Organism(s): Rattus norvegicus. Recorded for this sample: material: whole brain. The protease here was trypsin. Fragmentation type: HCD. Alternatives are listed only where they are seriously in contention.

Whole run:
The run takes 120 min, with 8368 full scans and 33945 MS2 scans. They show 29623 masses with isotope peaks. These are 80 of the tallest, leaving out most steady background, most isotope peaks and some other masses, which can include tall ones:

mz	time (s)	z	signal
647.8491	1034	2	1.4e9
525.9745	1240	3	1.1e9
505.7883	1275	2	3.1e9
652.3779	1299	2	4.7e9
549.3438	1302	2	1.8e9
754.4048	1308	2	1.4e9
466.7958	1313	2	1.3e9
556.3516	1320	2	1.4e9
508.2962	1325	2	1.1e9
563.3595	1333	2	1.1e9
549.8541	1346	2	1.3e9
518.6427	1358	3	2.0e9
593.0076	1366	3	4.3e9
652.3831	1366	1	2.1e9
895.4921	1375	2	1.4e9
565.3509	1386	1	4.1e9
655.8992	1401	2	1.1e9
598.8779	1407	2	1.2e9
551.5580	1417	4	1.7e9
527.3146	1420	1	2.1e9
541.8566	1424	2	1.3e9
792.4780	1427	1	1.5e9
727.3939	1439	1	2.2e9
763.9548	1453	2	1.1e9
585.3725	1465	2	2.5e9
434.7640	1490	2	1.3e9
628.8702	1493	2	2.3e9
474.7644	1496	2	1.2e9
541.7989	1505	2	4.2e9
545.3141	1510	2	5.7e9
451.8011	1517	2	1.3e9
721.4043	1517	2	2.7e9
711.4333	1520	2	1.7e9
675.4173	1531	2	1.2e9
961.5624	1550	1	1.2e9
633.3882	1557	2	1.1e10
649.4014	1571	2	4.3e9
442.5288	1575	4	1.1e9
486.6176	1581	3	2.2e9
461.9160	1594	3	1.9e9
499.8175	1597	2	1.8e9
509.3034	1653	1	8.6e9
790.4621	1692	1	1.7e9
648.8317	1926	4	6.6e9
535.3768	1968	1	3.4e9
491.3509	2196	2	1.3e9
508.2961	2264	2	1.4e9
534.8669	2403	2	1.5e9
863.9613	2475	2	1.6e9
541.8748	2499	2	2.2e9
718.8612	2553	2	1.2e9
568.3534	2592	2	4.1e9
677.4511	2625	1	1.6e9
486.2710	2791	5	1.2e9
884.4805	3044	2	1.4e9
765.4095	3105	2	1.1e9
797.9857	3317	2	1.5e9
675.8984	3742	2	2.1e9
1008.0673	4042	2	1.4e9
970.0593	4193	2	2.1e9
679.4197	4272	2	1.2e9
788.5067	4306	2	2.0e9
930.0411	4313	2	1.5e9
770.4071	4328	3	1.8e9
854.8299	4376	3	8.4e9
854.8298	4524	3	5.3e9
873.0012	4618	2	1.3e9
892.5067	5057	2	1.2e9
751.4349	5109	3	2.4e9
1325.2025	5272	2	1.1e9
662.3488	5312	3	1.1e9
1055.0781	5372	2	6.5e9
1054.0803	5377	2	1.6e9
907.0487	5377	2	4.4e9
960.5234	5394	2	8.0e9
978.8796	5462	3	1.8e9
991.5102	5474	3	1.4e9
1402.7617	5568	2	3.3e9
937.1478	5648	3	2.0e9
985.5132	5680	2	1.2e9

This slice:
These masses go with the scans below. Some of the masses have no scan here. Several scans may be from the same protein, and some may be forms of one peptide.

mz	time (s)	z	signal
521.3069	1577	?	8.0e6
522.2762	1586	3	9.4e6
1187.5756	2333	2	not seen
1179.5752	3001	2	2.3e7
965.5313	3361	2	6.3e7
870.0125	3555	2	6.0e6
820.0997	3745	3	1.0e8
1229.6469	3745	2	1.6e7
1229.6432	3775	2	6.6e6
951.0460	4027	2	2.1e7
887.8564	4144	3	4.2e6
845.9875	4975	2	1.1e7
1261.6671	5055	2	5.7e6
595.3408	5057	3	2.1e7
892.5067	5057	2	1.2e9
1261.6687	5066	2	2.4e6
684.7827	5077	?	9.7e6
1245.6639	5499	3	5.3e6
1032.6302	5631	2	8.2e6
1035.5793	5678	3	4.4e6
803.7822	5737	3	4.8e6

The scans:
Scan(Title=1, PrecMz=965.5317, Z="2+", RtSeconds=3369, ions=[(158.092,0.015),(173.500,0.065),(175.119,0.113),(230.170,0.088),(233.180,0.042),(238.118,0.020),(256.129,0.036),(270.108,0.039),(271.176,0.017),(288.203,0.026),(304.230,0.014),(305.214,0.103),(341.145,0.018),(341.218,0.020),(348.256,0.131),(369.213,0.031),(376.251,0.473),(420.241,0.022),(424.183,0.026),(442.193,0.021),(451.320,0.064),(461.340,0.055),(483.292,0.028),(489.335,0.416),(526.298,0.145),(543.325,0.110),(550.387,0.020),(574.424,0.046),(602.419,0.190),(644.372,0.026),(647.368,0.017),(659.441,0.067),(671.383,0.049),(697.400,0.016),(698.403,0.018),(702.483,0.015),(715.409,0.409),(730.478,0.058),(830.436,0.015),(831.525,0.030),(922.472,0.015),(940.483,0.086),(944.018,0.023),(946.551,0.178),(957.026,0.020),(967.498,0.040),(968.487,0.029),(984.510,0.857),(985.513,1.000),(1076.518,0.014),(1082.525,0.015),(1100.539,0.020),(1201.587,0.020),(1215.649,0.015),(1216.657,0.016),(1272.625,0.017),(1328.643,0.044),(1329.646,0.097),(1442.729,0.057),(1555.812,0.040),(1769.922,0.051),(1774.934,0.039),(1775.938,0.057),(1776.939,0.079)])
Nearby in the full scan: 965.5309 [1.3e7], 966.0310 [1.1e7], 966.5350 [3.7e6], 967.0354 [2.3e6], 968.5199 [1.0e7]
Fragment annotation: 175.119 is y1 +R, 288.203 is y2 +I, 543.325 is y5 +PGT, 644.372 is y6 +T, 715.409 is y7 +A, 830.436 is y8 +D, 984.510 is y10 +PG, 1328.643 is y14, 376.251 is b1 +(tmtpro)-A, 489.335 is b2 +L, 602.419 is b3 +I, 659.441 is b4 +G, 730.478 is b5 +A, 831.525 is b6 +T, 946.551 is b7 +D, 1215.649 is b10 +PGD, 158.092 is y1-NH3, 271.176 is y2-NH3, 526.298 is y5-NH3, 697.400 is y7-H2O, 348.256 is a1, 461.340 is a2, 574.424 is a3, 702.483 is a5, 957.026 is p-NH3²⁺, 238.118 is TPG-H2O internal, 256.129 is TPG internal, 270.108 is DPG internal, 341.145 is PGDA internal, 369.213 is PGTI internal, 442.193 is PGDAT internal, 305.214 is whole tag, 985.513 is y10 M+1, 1216.657 is b10 M+1
Hits:
#1 (tmtpro)-ALIGATDPGDATPGTIR, probability 0.99

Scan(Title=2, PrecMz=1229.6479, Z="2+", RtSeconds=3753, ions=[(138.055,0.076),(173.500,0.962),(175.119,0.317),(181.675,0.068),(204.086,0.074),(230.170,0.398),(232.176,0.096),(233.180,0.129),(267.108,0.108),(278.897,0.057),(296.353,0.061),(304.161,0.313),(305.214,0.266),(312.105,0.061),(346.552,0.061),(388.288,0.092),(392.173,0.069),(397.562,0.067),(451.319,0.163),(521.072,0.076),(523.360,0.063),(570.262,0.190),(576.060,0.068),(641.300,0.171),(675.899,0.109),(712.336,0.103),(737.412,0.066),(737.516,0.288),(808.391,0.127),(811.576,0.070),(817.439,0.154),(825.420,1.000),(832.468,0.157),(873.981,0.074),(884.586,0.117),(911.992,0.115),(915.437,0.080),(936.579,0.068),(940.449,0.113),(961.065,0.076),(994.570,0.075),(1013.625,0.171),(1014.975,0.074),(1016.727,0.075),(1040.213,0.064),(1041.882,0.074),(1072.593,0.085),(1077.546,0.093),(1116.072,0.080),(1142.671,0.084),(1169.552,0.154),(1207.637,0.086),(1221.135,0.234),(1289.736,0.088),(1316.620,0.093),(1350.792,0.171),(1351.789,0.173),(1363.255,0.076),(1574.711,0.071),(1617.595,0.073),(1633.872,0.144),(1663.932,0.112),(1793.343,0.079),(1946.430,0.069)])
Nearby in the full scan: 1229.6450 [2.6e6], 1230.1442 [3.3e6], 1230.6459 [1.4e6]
Fragment annotation: 175.119 is y1 +R, 304.161 is y2 +E, 570.262 is y4 +HE, 641.300 is y5 +A, 712.336 is y6 +A, 825.420 is y7 +L, 940.449 is y8 +D, 1169.552 is y10 +QT, 1316.620 is y11 +F, 1574.711 is y13 +EE, 737.516 is b1 +(tmtpro)-K(tmtpro), 884.586 is b2 +F, 1013.625 is b3 +E, 1142.671 is b4 +E, 1289.736 is b5 +F, 1633.872 is b8 +QTD, 817.439 is b8²⁺, 873.981 is b9²⁺ +L, 808.391 is y7-NH3, 1221.135 is p-NH3²⁺, 267.108 is HE internal, 305.214 is whole tag
Hits:
#1 (tmtpro)-K(tmtpro)FEEFQTDLAAHEER, probability 0.99

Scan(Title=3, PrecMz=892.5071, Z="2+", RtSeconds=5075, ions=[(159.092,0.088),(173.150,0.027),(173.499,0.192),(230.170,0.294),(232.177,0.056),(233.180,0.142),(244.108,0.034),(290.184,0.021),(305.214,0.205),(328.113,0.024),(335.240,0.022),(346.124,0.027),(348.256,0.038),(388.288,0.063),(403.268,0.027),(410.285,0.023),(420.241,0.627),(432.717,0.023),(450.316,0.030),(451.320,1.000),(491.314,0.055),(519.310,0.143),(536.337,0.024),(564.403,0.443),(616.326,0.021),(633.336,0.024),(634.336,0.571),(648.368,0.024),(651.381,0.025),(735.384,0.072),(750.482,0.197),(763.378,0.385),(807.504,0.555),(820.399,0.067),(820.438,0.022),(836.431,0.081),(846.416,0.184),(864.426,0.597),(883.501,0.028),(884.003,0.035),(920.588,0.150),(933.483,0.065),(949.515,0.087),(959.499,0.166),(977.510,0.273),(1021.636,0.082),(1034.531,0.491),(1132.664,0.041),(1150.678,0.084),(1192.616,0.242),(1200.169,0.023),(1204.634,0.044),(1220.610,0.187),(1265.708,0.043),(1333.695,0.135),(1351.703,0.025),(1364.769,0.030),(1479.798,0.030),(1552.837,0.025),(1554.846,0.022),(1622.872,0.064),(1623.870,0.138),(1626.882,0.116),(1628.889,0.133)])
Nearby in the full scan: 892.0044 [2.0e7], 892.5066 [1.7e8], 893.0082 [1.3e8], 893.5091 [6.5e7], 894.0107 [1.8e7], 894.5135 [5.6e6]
Fragment annotation: 451.320 is y1 +K(tmtpro), 564.403 is y2 +I, 750.482 is y3 +W, 807.504 is y4 +G, 920.588 is y5 +I, 1021.636 is y6 +T, 1150.678 is y7 +E, 1265.708 is y8 +D, 1364.769 is y9 +V, 420.241 is b1 +(tmtpro)-D, 519.310 is b2 +V, 634.336 is b3 +D, 763.378 is b4 +E, 864.426 is b5 +T, 977.510 is b6 +I, 1034.531 is b7 +G, 1220.610 is b8 +W, 1333.695 is b9 +I, 1132.664 is y7-H2O, 616.326 is b3-H2O, 846.416 is b5-H2O, 959.499 is b6-H2O, 491.314 is a2, 735.384 is a4, 836.431 is a5, 949.515 is a6, 1192.616 is a8, 883.501 is p-H2O²⁺, 244.108 is GW internal, 328.113 is DET-H2O internal, 346.124 is DET internal, 159.092 is imm W, 305.214 is whole tag, 884.003 is p-H2O²⁺ M+1
Hits:
#1 (tmtpro)-DVDETIGWIK(tmtpro), probability 0.99

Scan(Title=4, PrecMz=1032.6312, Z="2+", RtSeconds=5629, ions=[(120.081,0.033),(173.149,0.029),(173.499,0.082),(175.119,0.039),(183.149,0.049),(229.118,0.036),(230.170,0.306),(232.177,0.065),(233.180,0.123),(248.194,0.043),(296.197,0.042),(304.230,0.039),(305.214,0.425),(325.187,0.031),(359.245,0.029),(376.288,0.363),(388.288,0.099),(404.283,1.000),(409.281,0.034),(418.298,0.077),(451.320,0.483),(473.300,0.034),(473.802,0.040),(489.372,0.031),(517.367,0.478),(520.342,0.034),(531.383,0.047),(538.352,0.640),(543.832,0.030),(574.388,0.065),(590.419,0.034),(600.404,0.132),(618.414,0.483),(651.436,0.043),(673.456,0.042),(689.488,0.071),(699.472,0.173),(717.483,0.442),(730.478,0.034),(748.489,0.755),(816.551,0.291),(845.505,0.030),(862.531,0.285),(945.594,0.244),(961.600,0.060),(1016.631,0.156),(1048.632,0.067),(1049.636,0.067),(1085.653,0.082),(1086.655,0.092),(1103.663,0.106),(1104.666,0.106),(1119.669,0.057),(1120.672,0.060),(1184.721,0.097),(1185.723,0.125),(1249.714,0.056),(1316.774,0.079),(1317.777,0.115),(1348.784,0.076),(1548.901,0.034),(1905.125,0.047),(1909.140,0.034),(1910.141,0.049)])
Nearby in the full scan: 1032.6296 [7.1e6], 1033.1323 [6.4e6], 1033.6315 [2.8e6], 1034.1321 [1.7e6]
Fragment annotation: 451.320 is y1 +K(tmtpro), 538.352 is y2 +S, 651.436 is y3 +I, 748.489 is y4 +P, 862.531 is y5 +N, 961.600 is y6 +V, 1048.632 is y7 +S, 1119.669 is y8 +A, 404.283 is b1 +(tmtpro)-V, 517.367 is b2 +L, 618.414 is b3 +T, 717.483 is b4 +V, 816.551 is b5 +V, 945.594 is b6 +E, 1016.631 is b7 +A, 1103.663 is b8 +S, 1316.774 is b10 +VN, 520.342 is y2-H2O, 730.478 is y4-H2O, 845.505 is y5-NH3, 600.404 is b3-H2O, 699.472 is b4-H2O, 1085.653 is b8-H2O, 1184.721 is b9-H2O, 376.288 is a1, 489.372 is a2, 590.419 is a3, 689.488 is a4, 229.118 is VE internal, 325.187 is NPI internal, 305.214 is whole tag, 1049.636 is y7 M+1, 1086.655 is b8-H2O M+1, 1104.666 is b8 M+1, 1120.672 is y8 M+1, 1185.723 is b9-H2O M+1, 1317.777 is b10 M+1
Hits:
#1 (tmtpro)-VLTVVEASVNPISK(tmtpro), probability 0.99

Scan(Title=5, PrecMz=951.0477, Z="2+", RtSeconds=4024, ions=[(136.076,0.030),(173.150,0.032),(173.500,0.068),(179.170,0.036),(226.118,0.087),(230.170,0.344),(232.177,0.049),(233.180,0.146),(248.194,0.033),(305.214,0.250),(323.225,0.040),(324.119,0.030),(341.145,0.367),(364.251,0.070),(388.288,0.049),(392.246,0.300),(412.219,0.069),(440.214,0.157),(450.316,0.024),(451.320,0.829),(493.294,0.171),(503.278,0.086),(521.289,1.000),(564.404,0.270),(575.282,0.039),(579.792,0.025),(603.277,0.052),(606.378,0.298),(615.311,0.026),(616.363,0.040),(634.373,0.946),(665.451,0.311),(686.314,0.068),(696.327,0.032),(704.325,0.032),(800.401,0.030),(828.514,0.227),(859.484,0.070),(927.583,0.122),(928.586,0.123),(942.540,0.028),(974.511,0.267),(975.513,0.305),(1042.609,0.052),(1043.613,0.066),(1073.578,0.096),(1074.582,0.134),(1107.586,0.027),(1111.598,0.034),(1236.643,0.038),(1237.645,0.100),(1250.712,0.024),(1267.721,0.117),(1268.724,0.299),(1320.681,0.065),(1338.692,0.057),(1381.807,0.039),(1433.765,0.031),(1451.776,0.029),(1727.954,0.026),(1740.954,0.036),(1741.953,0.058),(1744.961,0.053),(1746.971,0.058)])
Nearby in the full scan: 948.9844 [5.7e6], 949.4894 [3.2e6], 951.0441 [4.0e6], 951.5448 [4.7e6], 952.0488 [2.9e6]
Fragment annotation: 451.320 is y1 +K(tmtpro), 564.404 is y2 +I, 665.451 is y3 +T, 828.514 is y4 +Y, 927.583 is y5 +V, 1042.609 is y6 +D, 1267.721 is y8 +PQ, 392.246 is b1 +(tmtpro)-S, 521.289 is b2 +E, 634.373 is b3 +L, 859.484 is b5 +PQ, 974.511 is b6 +D, 1073.578 is b7 +V, 1236.643 is b8 +Y, 503.278 is b2-H2O, 616.363 is b3-H2O, 364.251 is a1, 493.294 is a2, 606.378 is a3, 942.540 is p-NH3²⁺, 226.118 is PQ internal, 341.145 is PQD internal, 440.214 is PQDV internal, 603.277 is PQDVY internal, 704.325 is PQDVYT internal, 136.076 is imm Y, 305.214 is whole tag, 928.586 is y5 M+1, 975.513 is b6 M+1, 1043.613 is y6 M+1
Hits:
#1 (tmtpro)-SELPQDVYTIK(tmtpro), probability 0.99

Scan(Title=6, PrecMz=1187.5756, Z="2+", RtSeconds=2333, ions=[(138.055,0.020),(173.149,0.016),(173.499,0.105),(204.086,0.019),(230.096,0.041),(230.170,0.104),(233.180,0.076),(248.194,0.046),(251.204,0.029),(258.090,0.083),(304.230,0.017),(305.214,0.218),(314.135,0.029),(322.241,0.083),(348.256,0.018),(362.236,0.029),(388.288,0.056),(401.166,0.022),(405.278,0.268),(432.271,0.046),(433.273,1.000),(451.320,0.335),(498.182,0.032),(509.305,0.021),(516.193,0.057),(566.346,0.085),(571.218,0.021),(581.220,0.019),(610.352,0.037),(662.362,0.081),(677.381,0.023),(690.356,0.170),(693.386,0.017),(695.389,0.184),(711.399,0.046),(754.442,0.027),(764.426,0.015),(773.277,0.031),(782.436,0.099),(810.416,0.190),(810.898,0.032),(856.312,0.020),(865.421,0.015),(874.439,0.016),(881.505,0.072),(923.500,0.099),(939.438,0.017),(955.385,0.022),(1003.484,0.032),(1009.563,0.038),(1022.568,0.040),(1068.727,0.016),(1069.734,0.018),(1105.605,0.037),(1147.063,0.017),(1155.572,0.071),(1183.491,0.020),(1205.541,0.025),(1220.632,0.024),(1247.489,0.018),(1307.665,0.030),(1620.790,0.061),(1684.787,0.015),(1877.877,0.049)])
Fragment annotation: 451.320 is y1 +K(tmtpro), 566.346 is y2 +D, 695.389 is y3 +E, 810.416 is y4 +D, 923.500 is y5 +I, 1022.568 is y6 +V, 1684.787 is y12, 433.273 is b1 +(tmtpro)-Q, 690.356 is b3 +PC(cam), 874.439 is b5 +PS, 1003.484 is b6 +E, 1205.541 is b8 +SD, 677.381 is y3-H2O, 1105.605 is y7-CH4SO, 1220.632 is y8-CH4SO, 1307.665 is y9-CH4SO, 1620.790 is y12-CH4SO, 1877.877 is y14-CH4SO, 405.278 is a1, 662.362 is a3, 1155.572 is p-CH4SO²⁺, 230.096 is PC(cam)-CO internal, 258.090 is PC(cam) internal, 314.135 is PSE internal, 401.166 is PSES internal, 516.193 is PSESD internal, 571.218 is PC(cam)PSE internal, 305.214 is whole tag
Hits:
#1 (tmtpro)-QPC(cam)PSESDM(ox)VIDEDK(tmtpro), probability 0.99

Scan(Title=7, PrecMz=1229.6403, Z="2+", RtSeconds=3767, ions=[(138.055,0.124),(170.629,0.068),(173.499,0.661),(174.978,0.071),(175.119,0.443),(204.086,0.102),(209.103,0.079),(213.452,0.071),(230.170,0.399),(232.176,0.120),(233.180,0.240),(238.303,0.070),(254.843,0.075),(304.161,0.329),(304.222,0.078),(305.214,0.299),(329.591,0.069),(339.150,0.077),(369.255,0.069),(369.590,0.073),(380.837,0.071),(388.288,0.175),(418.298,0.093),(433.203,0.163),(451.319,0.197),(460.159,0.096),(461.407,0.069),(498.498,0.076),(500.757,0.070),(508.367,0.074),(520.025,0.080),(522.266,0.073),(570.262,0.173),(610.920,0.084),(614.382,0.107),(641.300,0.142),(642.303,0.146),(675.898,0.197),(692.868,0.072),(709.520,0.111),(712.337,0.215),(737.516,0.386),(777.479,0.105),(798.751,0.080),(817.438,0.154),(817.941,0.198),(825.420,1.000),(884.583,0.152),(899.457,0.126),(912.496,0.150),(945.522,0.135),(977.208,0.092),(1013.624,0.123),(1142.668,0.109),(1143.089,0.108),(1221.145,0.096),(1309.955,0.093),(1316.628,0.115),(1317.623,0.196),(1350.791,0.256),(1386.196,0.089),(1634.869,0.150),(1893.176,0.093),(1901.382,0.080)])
The same precursor as scan 2 and at about the same time. Shared peaks include that scan's b8²⁺, y1, y2, y4, y5, y6, y7 and y11.
Fragment annotation: 175.119 is y1 +R, 304.161 is y2 +E, 433.203 is y3 +E, 570.262 is y4 +H, 641.300 is y5 +A, 712.337 is y6 +A, 825.420 is y7 +L, 1316.628 is y11, 737.516 is b1 +(tmtpro)-K(tmtpro), 884.583 is b2 +F, 1013.624 is b3 +E, 1142.668 is b4 +E, 817.438 is b8²⁺, 709.520 is a1, 305.214 is whole tag, 817.941 is b8²⁺ M+1
Hits:
#1 (tmtpro)-K(tmtpro)FEEFQTDLAAHEER, probability 0.99

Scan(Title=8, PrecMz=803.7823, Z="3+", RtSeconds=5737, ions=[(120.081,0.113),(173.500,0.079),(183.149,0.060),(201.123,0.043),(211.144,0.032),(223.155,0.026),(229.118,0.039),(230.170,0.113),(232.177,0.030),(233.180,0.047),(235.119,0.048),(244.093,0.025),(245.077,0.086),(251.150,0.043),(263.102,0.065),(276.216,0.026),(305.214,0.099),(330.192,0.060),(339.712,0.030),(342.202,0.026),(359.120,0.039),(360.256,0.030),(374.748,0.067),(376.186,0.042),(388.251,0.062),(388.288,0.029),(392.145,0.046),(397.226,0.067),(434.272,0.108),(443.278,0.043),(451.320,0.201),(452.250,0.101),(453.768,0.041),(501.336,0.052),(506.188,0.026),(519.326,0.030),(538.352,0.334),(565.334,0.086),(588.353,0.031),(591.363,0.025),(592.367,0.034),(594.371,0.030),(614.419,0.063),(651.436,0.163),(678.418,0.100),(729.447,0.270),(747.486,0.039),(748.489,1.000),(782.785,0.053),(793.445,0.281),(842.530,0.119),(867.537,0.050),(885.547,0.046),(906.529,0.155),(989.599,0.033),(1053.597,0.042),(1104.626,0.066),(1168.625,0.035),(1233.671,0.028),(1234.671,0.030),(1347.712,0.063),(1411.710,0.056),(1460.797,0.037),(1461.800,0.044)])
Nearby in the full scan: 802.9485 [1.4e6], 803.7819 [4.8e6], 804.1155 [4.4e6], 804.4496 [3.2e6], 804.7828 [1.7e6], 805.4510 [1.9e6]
Fragment annotation: 451.320 is y1 +K(tmtpro), 538.352 is y2 +S, 651.436 is y3 +L, 748.489 is y4 +P, 374.748 is y4²⁺, 885.547 is y5 +H, 443.278 is y5²⁺, 452.250 is b1 +(tmtpro)-M(ox), 565.334 is b2 +L, 678.418 is b3 +L, 793.445 is b4 +D, 906.529 is b5 +I, 1053.597 is b6 +F, 1168.625 is b7 +D, 1411.710 is b9 +EN, 867.537 is y5-H2O, 434.272 is y5-H2O²⁺, 501.336 is b2-CH4SO, 614.419 is b3-CH4SO, 729.447 is b4-CH4SO, 842.530 is b5-CH4SO, 989.599 is b6-CH4SO, 1104.626 is b7-CH4SO, 1233.671 is b8-CH4SO, 1347.712 is b9-CH4SO, 1460.797 is b10-CH4SO, 183.149 is PL-CO internal, 201.123 is LS internal, 211.144 is PL internal, 223.155 is LH-CO internal, 229.118 is LD internal, 235.119 is HP internal, 244.093 is EN internal, 245.077 is DE internal, 251.150 is LH internal, 263.102 is FD internal, 342.202 is LLD internal, 359.120 is DEN internal, 376.186 is DIF internal, 392.145 is FDE internal, 506.188 is FDEN internal, 120.081 is imm F, 305.214 is whole tag, 1234.671 is b8-CH4SO M+1, 1461.800 is b10-CH4SO M+1
Hits:
#1 (tmtpro)-M(ox)LLDIFDENLHPLSK(tmtpro), probability 0.99

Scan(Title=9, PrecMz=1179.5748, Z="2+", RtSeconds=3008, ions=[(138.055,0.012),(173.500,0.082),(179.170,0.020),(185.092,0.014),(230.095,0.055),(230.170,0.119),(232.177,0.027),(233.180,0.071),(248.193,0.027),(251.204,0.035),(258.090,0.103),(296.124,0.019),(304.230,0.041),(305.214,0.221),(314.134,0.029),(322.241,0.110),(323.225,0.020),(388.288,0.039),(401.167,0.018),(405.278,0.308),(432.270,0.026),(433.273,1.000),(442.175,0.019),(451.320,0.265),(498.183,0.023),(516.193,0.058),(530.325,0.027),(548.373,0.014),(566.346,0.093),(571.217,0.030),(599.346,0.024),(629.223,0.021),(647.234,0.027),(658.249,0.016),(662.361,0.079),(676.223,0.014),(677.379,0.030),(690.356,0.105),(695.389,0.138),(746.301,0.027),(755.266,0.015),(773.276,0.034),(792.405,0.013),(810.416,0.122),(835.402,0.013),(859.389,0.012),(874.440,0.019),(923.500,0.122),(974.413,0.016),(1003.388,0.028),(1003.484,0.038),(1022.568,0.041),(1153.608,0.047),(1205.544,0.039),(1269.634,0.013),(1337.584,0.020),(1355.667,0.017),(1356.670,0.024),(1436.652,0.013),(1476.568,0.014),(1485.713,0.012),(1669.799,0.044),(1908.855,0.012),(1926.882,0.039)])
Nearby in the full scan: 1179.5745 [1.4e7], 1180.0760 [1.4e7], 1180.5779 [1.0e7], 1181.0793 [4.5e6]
Relative to scan 6, this peptide measures about 16.00 Da lighter. Shared peaks include that scan's b6, b8, y1, y2, y3, y4, y5 and y6.
Fragment annotation: 451.320 is y1 +K(tmtpro), 566.346 is y2 +D, 695.389 is y3 +E, 810.416 is y4 +D, 923.500 is y5 +I, 1022.568 is y6 +V, 1153.608 is y7 +M, 1355.667 is y9 +SD, 433.273 is b1 +(tmtpro)-Q, 530.325 is b2 +P, 690.356 is b3 +C(cam), 874.440 is b5 +PS, 1003.484 is b6 +E, 1205.544 is b8 +SD, 677.379 is y3-H2O, 792.405 is y4-H2O, 1908.855 is y14-NH3, 405.278 is a1, 662.361 is a3, 185.092 is PS internal, 230.095 is PC(cam)-CO internal, 258.090 is PC(cam) internal, 296.124 is PSE-H2O internal, 314.134 is PSE internal, 401.167 is PSES internal, 442.175 is PC(cam)PS internal, 516.193 is PSESD internal, 571.217 is PC(cam)PSE internal, 647.234 is PSESDM internal, 658.249 is PC(cam)PSES internal, 305.214 is whole tag, 1356.670 is y9 M+1
Hits:
#1 (tmtpro)-QPC(cam)PSESDMVIDEDK(tmtpro), probability 0.99

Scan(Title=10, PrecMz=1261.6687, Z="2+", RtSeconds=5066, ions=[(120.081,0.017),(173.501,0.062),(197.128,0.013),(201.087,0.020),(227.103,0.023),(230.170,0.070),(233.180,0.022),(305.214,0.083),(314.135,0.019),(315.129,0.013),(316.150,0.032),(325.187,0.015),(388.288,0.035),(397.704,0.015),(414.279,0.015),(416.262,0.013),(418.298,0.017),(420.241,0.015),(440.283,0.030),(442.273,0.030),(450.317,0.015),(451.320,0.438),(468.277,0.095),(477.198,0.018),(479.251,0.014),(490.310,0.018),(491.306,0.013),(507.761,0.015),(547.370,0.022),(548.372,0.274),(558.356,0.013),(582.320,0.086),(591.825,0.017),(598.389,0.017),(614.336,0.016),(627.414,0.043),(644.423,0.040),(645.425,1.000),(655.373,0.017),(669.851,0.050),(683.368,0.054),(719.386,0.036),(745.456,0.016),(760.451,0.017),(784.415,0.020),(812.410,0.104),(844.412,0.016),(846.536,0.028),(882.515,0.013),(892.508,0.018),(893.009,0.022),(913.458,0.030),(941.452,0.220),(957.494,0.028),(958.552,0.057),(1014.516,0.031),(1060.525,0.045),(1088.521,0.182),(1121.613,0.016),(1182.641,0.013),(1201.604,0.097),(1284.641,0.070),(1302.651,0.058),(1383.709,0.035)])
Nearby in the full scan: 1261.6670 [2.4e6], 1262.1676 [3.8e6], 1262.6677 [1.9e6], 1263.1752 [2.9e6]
Fragment annotation: 451.320 is y1 +K(tmtpro), 548.372 is y2 +P, 645.425 is y3 +P, 760.451 is y4 +D, 958.552 is y6 +PT, 1121.613 is y7 +Y, 468.277 is b1 +(tmtpro)-Y, 582.320 is b2 +N, 683.368 is b3 +T, 812.410 is b4 +E, 941.452 is b5 +E, 1088.521 is b6 +F, 1201.604 is b7 +I, 1302.651 is b8 +T, 627.414 is y3-H2O, 1284.641 is b8-H2O, 1383.709 is b9-H2O, 440.283 is a1, 655.373 is a3, 784.415 is a4, 913.458 is a5, 1060.525 is a6, 314.135 is PTD internal, 477.198 is YPTD internal, 120.081 is imm F, 305.214 is whole tag
Hits:
#1 (tmtpro)-YNTEEFITVYPTDPPK(tmtpro), probability 0.99

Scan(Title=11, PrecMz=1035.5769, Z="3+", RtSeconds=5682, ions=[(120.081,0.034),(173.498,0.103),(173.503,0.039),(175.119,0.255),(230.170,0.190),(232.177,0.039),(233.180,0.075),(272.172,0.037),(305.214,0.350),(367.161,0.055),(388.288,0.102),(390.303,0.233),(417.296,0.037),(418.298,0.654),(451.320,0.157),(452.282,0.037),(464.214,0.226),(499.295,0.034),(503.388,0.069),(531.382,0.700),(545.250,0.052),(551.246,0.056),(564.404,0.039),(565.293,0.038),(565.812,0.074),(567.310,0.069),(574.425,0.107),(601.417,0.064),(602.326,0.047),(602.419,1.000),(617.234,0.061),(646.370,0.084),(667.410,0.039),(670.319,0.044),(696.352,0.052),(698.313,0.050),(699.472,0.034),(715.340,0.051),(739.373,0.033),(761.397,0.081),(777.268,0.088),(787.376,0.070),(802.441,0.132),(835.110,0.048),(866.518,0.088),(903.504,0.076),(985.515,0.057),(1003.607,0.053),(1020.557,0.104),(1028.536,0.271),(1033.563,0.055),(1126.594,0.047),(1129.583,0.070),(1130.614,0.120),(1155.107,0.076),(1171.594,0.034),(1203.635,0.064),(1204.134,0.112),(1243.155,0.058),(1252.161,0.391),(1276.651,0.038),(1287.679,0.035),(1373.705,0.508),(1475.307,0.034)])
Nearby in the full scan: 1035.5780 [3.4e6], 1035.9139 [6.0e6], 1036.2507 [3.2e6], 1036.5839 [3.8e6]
Fragment annotation: 175.119 is y1 +R, 602.326 is y5, 802.441 is y7 +SL, 1028.536 is y9 +PE, 1129.583 is y10 +T, 565.293 is y10²⁺, 1276.651 is y11 +F, 1373.705 is y12 +P, 903.504 is y13²⁺ +K(tmtpro), 1020.557 is y15²⁺ +SF, 1126.594 is y17²⁺ +PD, 1155.107 is y18²⁺ +G, 1203.635 is y19²⁺ +P, 1252.161 is y20²⁺ +P, 835.110 is y20³⁺, 1287.679 is y21²⁺ +A, 418.298 is b1 +(tmtpro)-L, 531.382 is b2 +L, 602.419 is b3 +A, 699.472 is b4 +P, 866.518 is b11²⁺, 1243.155 is y20-H2O²⁺, 390.303 is a1, 503.388 is a2, 574.425 is a3, 367.161 is PGPD internal, 464.214 is PPGPD internal, 551.246 is PPGPDS internal, 667.410 is SFK(tmtpro) internal, 120.081 is imm F, 305.214 is whole tag, 1204.134 is y19²⁺ M+1
Hits:
#1 (tmtpro)-LLAPPGPDSFK(tmtpro)PFTPESLANIER, probability 0.99

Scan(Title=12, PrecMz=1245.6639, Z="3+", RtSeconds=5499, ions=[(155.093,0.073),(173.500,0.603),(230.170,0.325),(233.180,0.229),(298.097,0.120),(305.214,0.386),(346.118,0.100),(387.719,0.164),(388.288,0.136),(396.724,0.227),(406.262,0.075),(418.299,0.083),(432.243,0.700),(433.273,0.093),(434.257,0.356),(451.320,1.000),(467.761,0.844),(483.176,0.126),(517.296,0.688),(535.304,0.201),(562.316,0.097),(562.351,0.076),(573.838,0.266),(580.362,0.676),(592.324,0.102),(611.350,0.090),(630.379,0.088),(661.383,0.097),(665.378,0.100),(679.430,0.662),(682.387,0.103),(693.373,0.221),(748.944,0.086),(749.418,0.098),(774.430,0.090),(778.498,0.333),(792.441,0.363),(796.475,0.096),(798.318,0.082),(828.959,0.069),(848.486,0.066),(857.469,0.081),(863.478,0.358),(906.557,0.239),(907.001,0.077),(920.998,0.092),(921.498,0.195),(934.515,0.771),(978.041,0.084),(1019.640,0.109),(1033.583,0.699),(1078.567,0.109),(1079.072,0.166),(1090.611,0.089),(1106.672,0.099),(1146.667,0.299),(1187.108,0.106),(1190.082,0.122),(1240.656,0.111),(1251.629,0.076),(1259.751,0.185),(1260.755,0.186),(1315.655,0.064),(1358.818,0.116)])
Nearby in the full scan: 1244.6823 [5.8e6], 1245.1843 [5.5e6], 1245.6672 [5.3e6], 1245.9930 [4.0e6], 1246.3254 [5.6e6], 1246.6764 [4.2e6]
Fragment annotation: 451.320 is y1 +K(tmtpro), 580.362 is y2 +E, 679.430 is y3 +V, 778.498 is y4 +V, 906.557 is y5 +Q, 1019.640 is y6 +L, 1106.672 is y7 +S, 682.387 is y9²⁺ +EQ, 434.257 is b1 +(tmtpro)-E, 535.304 is b2 +T, 592.324 is b3 +G, 693.373 is b4 +T, 792.441 is b5 +V, 863.478 is b6 +A, 934.515 is b7 +A, 1033.583 is b8 +V, 1146.667 is b9 +I, 1259.751 is b10 +L, 1358.818 is b11 +V, 920.998 is b15²⁺, 1078.567 is b18²⁺ +LSD, 562.351 is y2-H2O, 517.296 is b2-H2O, 774.430 is b5-H2O, 406.262 is a1, 665.378 is a4, 298.097 is HC(cam) internal, 346.118 is C(cam)GQ internal, 483.176 is HC(cam)GQ internal, 305.214 is whole tag, 921.498 is b15²⁺ M+1, 1079.072 is b18²⁺ M+1, 1260.755 is b10 M+1
Hits:
#1 (tmtpro)-ETGTVAAVILVHC(cam)GQLSDSEEQSLQVVEK(tmtpro), probability 0.99

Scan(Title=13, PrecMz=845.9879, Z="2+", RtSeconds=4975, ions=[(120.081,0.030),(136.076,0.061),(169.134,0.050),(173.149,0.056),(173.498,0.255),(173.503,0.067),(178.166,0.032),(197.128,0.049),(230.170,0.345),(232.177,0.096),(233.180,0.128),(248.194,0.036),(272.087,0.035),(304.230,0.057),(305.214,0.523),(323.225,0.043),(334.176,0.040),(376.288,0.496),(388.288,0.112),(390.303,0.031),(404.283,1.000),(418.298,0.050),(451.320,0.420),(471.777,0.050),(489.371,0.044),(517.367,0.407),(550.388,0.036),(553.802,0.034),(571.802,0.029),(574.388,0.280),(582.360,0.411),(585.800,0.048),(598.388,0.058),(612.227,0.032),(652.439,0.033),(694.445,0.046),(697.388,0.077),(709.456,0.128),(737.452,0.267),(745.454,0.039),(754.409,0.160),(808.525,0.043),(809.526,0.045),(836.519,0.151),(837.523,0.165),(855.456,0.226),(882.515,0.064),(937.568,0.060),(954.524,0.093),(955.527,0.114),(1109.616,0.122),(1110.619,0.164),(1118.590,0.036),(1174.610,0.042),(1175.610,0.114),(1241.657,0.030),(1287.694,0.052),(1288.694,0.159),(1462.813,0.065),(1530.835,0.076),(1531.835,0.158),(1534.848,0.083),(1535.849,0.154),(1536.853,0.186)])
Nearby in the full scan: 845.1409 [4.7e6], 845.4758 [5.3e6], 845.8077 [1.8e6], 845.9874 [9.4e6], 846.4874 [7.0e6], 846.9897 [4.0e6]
Fragment annotation: 451.320 is y1 +K(tmtpro), 582.360 is y2 +M, 697.388 is y3 +D, 754.409 is y4 +G, 855.456 is y5 +T, 954.524 is y6 +V, 1174.610 is y8 +GY, 1287.694 is y9 +L, 404.283 is b1 +(tmtpro)-V, 517.367 is b2 +L, 574.388 is b3 +G, 737.452 is b4 +Y, 836.519 is b5 +V, 937.568 is b6 +T, 1109.616 is b8 +GD, 376.288 is a1, 489.371 is a2, 709.456 is a4, 808.525 is a5, 334.176 is LGY internal, 136.076 is imm Y, 305.214 is whole tag, 1110.619 is b8 M+1
Hits:
#1 (tmtpro)-VLGYVTGDMK(tmtpro), probability 0.99

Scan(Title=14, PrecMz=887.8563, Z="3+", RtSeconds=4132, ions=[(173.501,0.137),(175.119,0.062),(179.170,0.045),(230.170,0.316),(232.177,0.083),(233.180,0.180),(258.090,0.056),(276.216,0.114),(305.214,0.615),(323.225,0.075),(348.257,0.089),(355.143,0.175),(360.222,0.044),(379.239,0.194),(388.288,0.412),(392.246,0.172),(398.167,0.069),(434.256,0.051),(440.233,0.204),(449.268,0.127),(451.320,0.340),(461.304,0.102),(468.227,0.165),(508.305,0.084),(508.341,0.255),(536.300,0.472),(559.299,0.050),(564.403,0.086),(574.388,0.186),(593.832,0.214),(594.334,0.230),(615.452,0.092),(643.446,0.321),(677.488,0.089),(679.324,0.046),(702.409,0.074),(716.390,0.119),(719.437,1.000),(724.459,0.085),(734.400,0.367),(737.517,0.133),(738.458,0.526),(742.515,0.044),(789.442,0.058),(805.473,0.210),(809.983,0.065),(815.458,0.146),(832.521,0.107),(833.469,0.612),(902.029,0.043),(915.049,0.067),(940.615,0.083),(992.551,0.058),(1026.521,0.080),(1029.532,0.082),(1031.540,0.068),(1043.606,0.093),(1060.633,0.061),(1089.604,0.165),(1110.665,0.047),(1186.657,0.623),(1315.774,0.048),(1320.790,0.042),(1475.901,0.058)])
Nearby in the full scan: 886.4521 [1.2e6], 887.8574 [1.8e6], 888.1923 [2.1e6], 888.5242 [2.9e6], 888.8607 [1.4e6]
Fragment annotation: 451.320 is y1 +K(tmtpro), 508.341 is y2 +G, 719.437 is y4 +PN, 360.222 is y4²⁺, 832.521 is y5 +I, 992.551 is y6 +C(cam), 1089.604 is y7 +P, 1186.657 is y8 +P, 593.832 is y8²⁺, 809.983 is y9²⁺ +K(tmtpro), 915.049 is y11²⁺ +PI, 392.246 is b1 +(tmtpro)-S, 449.268 is b2 +G, 536.300 is b3 +S, 734.400 is b5 +PT, 833.469 is b6 +V, 1043.606 is b8 +PI, 1475.901 is b9 +K(tmtpro), 738.458 is b9²⁺, 702.409 is y4-NH3, 716.390 is b5-H2O, 815.458 is b6-H2O, 508.305 is a3, 805.473 is a6, 258.090 is PC(cam) internal, 355.143 is PPC(cam) internal, 468.227 is PPC(cam)I internal, 643.446 is PIK(tmtpro) internal, 679.324 is PPC(cam)IPN internal, 742.515 is VPIK(tmtpro) internal, 940.615 is PTVPIK(tmtpro) internal, 305.214 is whole tag, 594.334 is y8²⁺ M+1
Hits:
#1 (tmtpro)-SGSPTVPIK(tmtpro)PPC(cam)IPNGK(tmtpro), probability 0.99

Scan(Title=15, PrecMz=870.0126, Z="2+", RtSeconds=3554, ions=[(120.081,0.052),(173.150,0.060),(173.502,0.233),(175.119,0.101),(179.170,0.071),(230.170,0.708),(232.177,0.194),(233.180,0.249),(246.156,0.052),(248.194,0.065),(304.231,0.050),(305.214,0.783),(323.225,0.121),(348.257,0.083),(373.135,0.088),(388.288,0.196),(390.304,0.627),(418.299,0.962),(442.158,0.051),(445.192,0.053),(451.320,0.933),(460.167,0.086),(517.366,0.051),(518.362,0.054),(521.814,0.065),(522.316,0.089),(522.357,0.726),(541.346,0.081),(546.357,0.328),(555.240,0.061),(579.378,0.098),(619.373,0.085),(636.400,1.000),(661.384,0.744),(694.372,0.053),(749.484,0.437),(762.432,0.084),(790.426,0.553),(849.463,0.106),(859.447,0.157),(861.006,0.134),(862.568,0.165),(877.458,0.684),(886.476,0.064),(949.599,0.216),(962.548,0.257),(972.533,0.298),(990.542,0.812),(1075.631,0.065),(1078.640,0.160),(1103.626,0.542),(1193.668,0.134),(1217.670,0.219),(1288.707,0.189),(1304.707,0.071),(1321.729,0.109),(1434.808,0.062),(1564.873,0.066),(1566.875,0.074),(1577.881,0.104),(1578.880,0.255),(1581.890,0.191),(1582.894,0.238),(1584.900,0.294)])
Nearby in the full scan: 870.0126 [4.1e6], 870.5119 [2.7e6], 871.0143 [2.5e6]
Fragment annotation: 451.320 is y1 +K(tmtpro), 522.357 is y2 +A, 636.400 is y3 +N, 749.484 is y4 +I, 862.568 is y5 +L, 949.599 is y6 +S, 1078.640 is y7 +E, 1193.668 is y8 +D, 1321.729 is y9 +Q, 418.299 is b1 +(tmtpro)-I, 546.357 is b2 +Q, 661.384 is b3 +D, 790.426 is b4 +E, 877.458 is b5 +S, 990.542 is b6 +L, 1103.626 is b7 +I, 1217.670 is b8 +N, 1288.707 is b9 +A, 619.373 is y3-NH3, 1304.707 is y9-NH3, 859.447 is b5-H2O, 972.533 is b6-H2O, 390.304 is a1, 518.362 is a2, 762.432 is a4, 849.463 is a5, 962.548 is a6, 1075.631 is a7, 861.006 is p-H2O²⁺, 373.135 is QDE internal, 445.192 is DESL internal, 460.167 is QDES internal, 305.214 is whole tag
Hits:
#1 (tmtpro)-IQDESLINAK(tmtpro), probability 0.99

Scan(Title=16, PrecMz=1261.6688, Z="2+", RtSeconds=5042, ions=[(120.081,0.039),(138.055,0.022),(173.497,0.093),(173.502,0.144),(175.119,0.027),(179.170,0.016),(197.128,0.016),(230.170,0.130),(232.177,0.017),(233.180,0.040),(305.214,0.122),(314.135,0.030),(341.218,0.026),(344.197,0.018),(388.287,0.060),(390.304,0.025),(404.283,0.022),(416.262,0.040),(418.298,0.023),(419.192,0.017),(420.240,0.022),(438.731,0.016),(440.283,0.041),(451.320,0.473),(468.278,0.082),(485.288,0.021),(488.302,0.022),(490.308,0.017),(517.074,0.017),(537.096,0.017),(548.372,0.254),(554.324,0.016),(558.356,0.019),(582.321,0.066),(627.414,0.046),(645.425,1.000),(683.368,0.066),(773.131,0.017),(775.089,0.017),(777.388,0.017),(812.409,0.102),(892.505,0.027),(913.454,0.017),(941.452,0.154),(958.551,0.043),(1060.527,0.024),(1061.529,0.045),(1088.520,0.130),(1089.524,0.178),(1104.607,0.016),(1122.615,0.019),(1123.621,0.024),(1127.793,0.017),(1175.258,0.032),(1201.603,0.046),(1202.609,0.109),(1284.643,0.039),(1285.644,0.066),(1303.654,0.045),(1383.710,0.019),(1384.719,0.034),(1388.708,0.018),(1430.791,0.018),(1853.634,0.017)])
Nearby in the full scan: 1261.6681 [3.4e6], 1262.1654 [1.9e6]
Same precursor as scan 10 and at about the same time. The peaks in common include scan 10's b4, b5, b6, b7, y1, y2, y3 and y6.
Fragment annotation: 451.320 is y1 +K(tmtpro), 548.372 is y2 +P, 645.425 is y3 +P, 958.551 is y6 +PTD, 468.278 is b1 +(tmtpro)-Y, 582.321 is b2 +N, 683.368 is b3 +T, 812.409 is b4 +E, 941.452 is b5 +E, 1088.520 is b6 +F, 1201.603 is b7 +I, 627.414 is y3-H2O, 1284.643 is b8-H2O, 1383.710 is b9-H2O, 440.283 is a1, 554.324 is a2, 913.454 is a5, 1060.527 is a6, 314.135 is PTD internal, 120.081 is imm F, 305.214 is whole tag
Hits:
#1 (tmtpro)-YNTEEFITVYPTDPPK(tmtpro), probability 0.99

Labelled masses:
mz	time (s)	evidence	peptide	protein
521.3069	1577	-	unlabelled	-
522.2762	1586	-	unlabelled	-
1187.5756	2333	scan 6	(tmtpro)-QPC(cam)PSESDM(ox)VIDEDK(tmtpro)	Psip1
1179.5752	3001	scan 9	(tmtpro)-QPC(cam)PSESDMVIDEDK(tmtpro)	Psip1
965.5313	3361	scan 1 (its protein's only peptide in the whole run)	(tmtpro)-ALIGATDPGDATPGTIR	Nme3 (rests on one peptide)
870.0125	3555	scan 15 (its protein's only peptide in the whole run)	(tmtpro)-IQDESLINAK(tmtpro)	Uncharacterized protein RGD1561893_predicted (A6IP01) (rests on one peptide)
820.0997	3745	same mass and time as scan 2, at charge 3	(tmtpro)-K(tmtpro)FEEFQTDLAAHEER	Sptan1
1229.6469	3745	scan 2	(tmtpro)-K(tmtpro)FEEFQTDLAAHEER	Sptan1
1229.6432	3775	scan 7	(tmtpro)-K(tmtpro)FEEFQTDLAAHEER	Sptan1
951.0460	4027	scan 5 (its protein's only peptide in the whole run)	(tmtpro)-SELPQDVYTIK(tmtpro)	Ppp2r5d (rests on one peptide)
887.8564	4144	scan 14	(tmtpro)-SGSPTVPIK(tmtpro)PPC(cam)IPNGK(tmtpro)	Camk2d
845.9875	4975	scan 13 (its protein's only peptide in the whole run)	(tmtpro)-VLGYVTGDMK(tmtpro)	Slc14a1 (rests on one peptide)
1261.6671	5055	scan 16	(tmtpro)-YNTEEFITVYPTDPPK(tmtpro)	Otulin
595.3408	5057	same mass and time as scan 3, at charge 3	(tmtpro)-DVDETIGWIK(tmtpro)	Sptan1
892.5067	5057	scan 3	(tmtpro)-DVDETIGWIK(tmtpro)	Sptan1
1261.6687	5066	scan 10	(tmtpro)-YNTEEFITVYPTDPPK(tmtpro)	Otulin
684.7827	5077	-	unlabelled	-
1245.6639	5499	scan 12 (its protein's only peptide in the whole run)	(tmtpro)-ETGTVAAVILVHC(cam)GQLSDSEEQSLQVVEK(tmtpro)	Pde2a (rests on one peptide)
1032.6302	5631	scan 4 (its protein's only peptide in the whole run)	(tmtpro)-VLTVVEASVNPISK(tmtpro)	Erbin (rests on one peptide)
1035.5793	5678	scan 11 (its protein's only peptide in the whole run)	(tmtpro)-LLAPPGPDSFK(tmtpro)PFTPESLANIER	Scn8a (rests on one peptide)
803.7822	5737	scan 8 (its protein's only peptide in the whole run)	(tmtpro)-M(ox)LLDIFDENLHPLSK(tmtpro)	Ccny (rests on one peptide)

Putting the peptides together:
- Scans 2, 3 and 7: 2 peptides of Spectrin alpha chain, non-erythrocytic 1 (Sptan1, P16086). These scans cover residues 190-204 and 263-272 of its 2472 residues.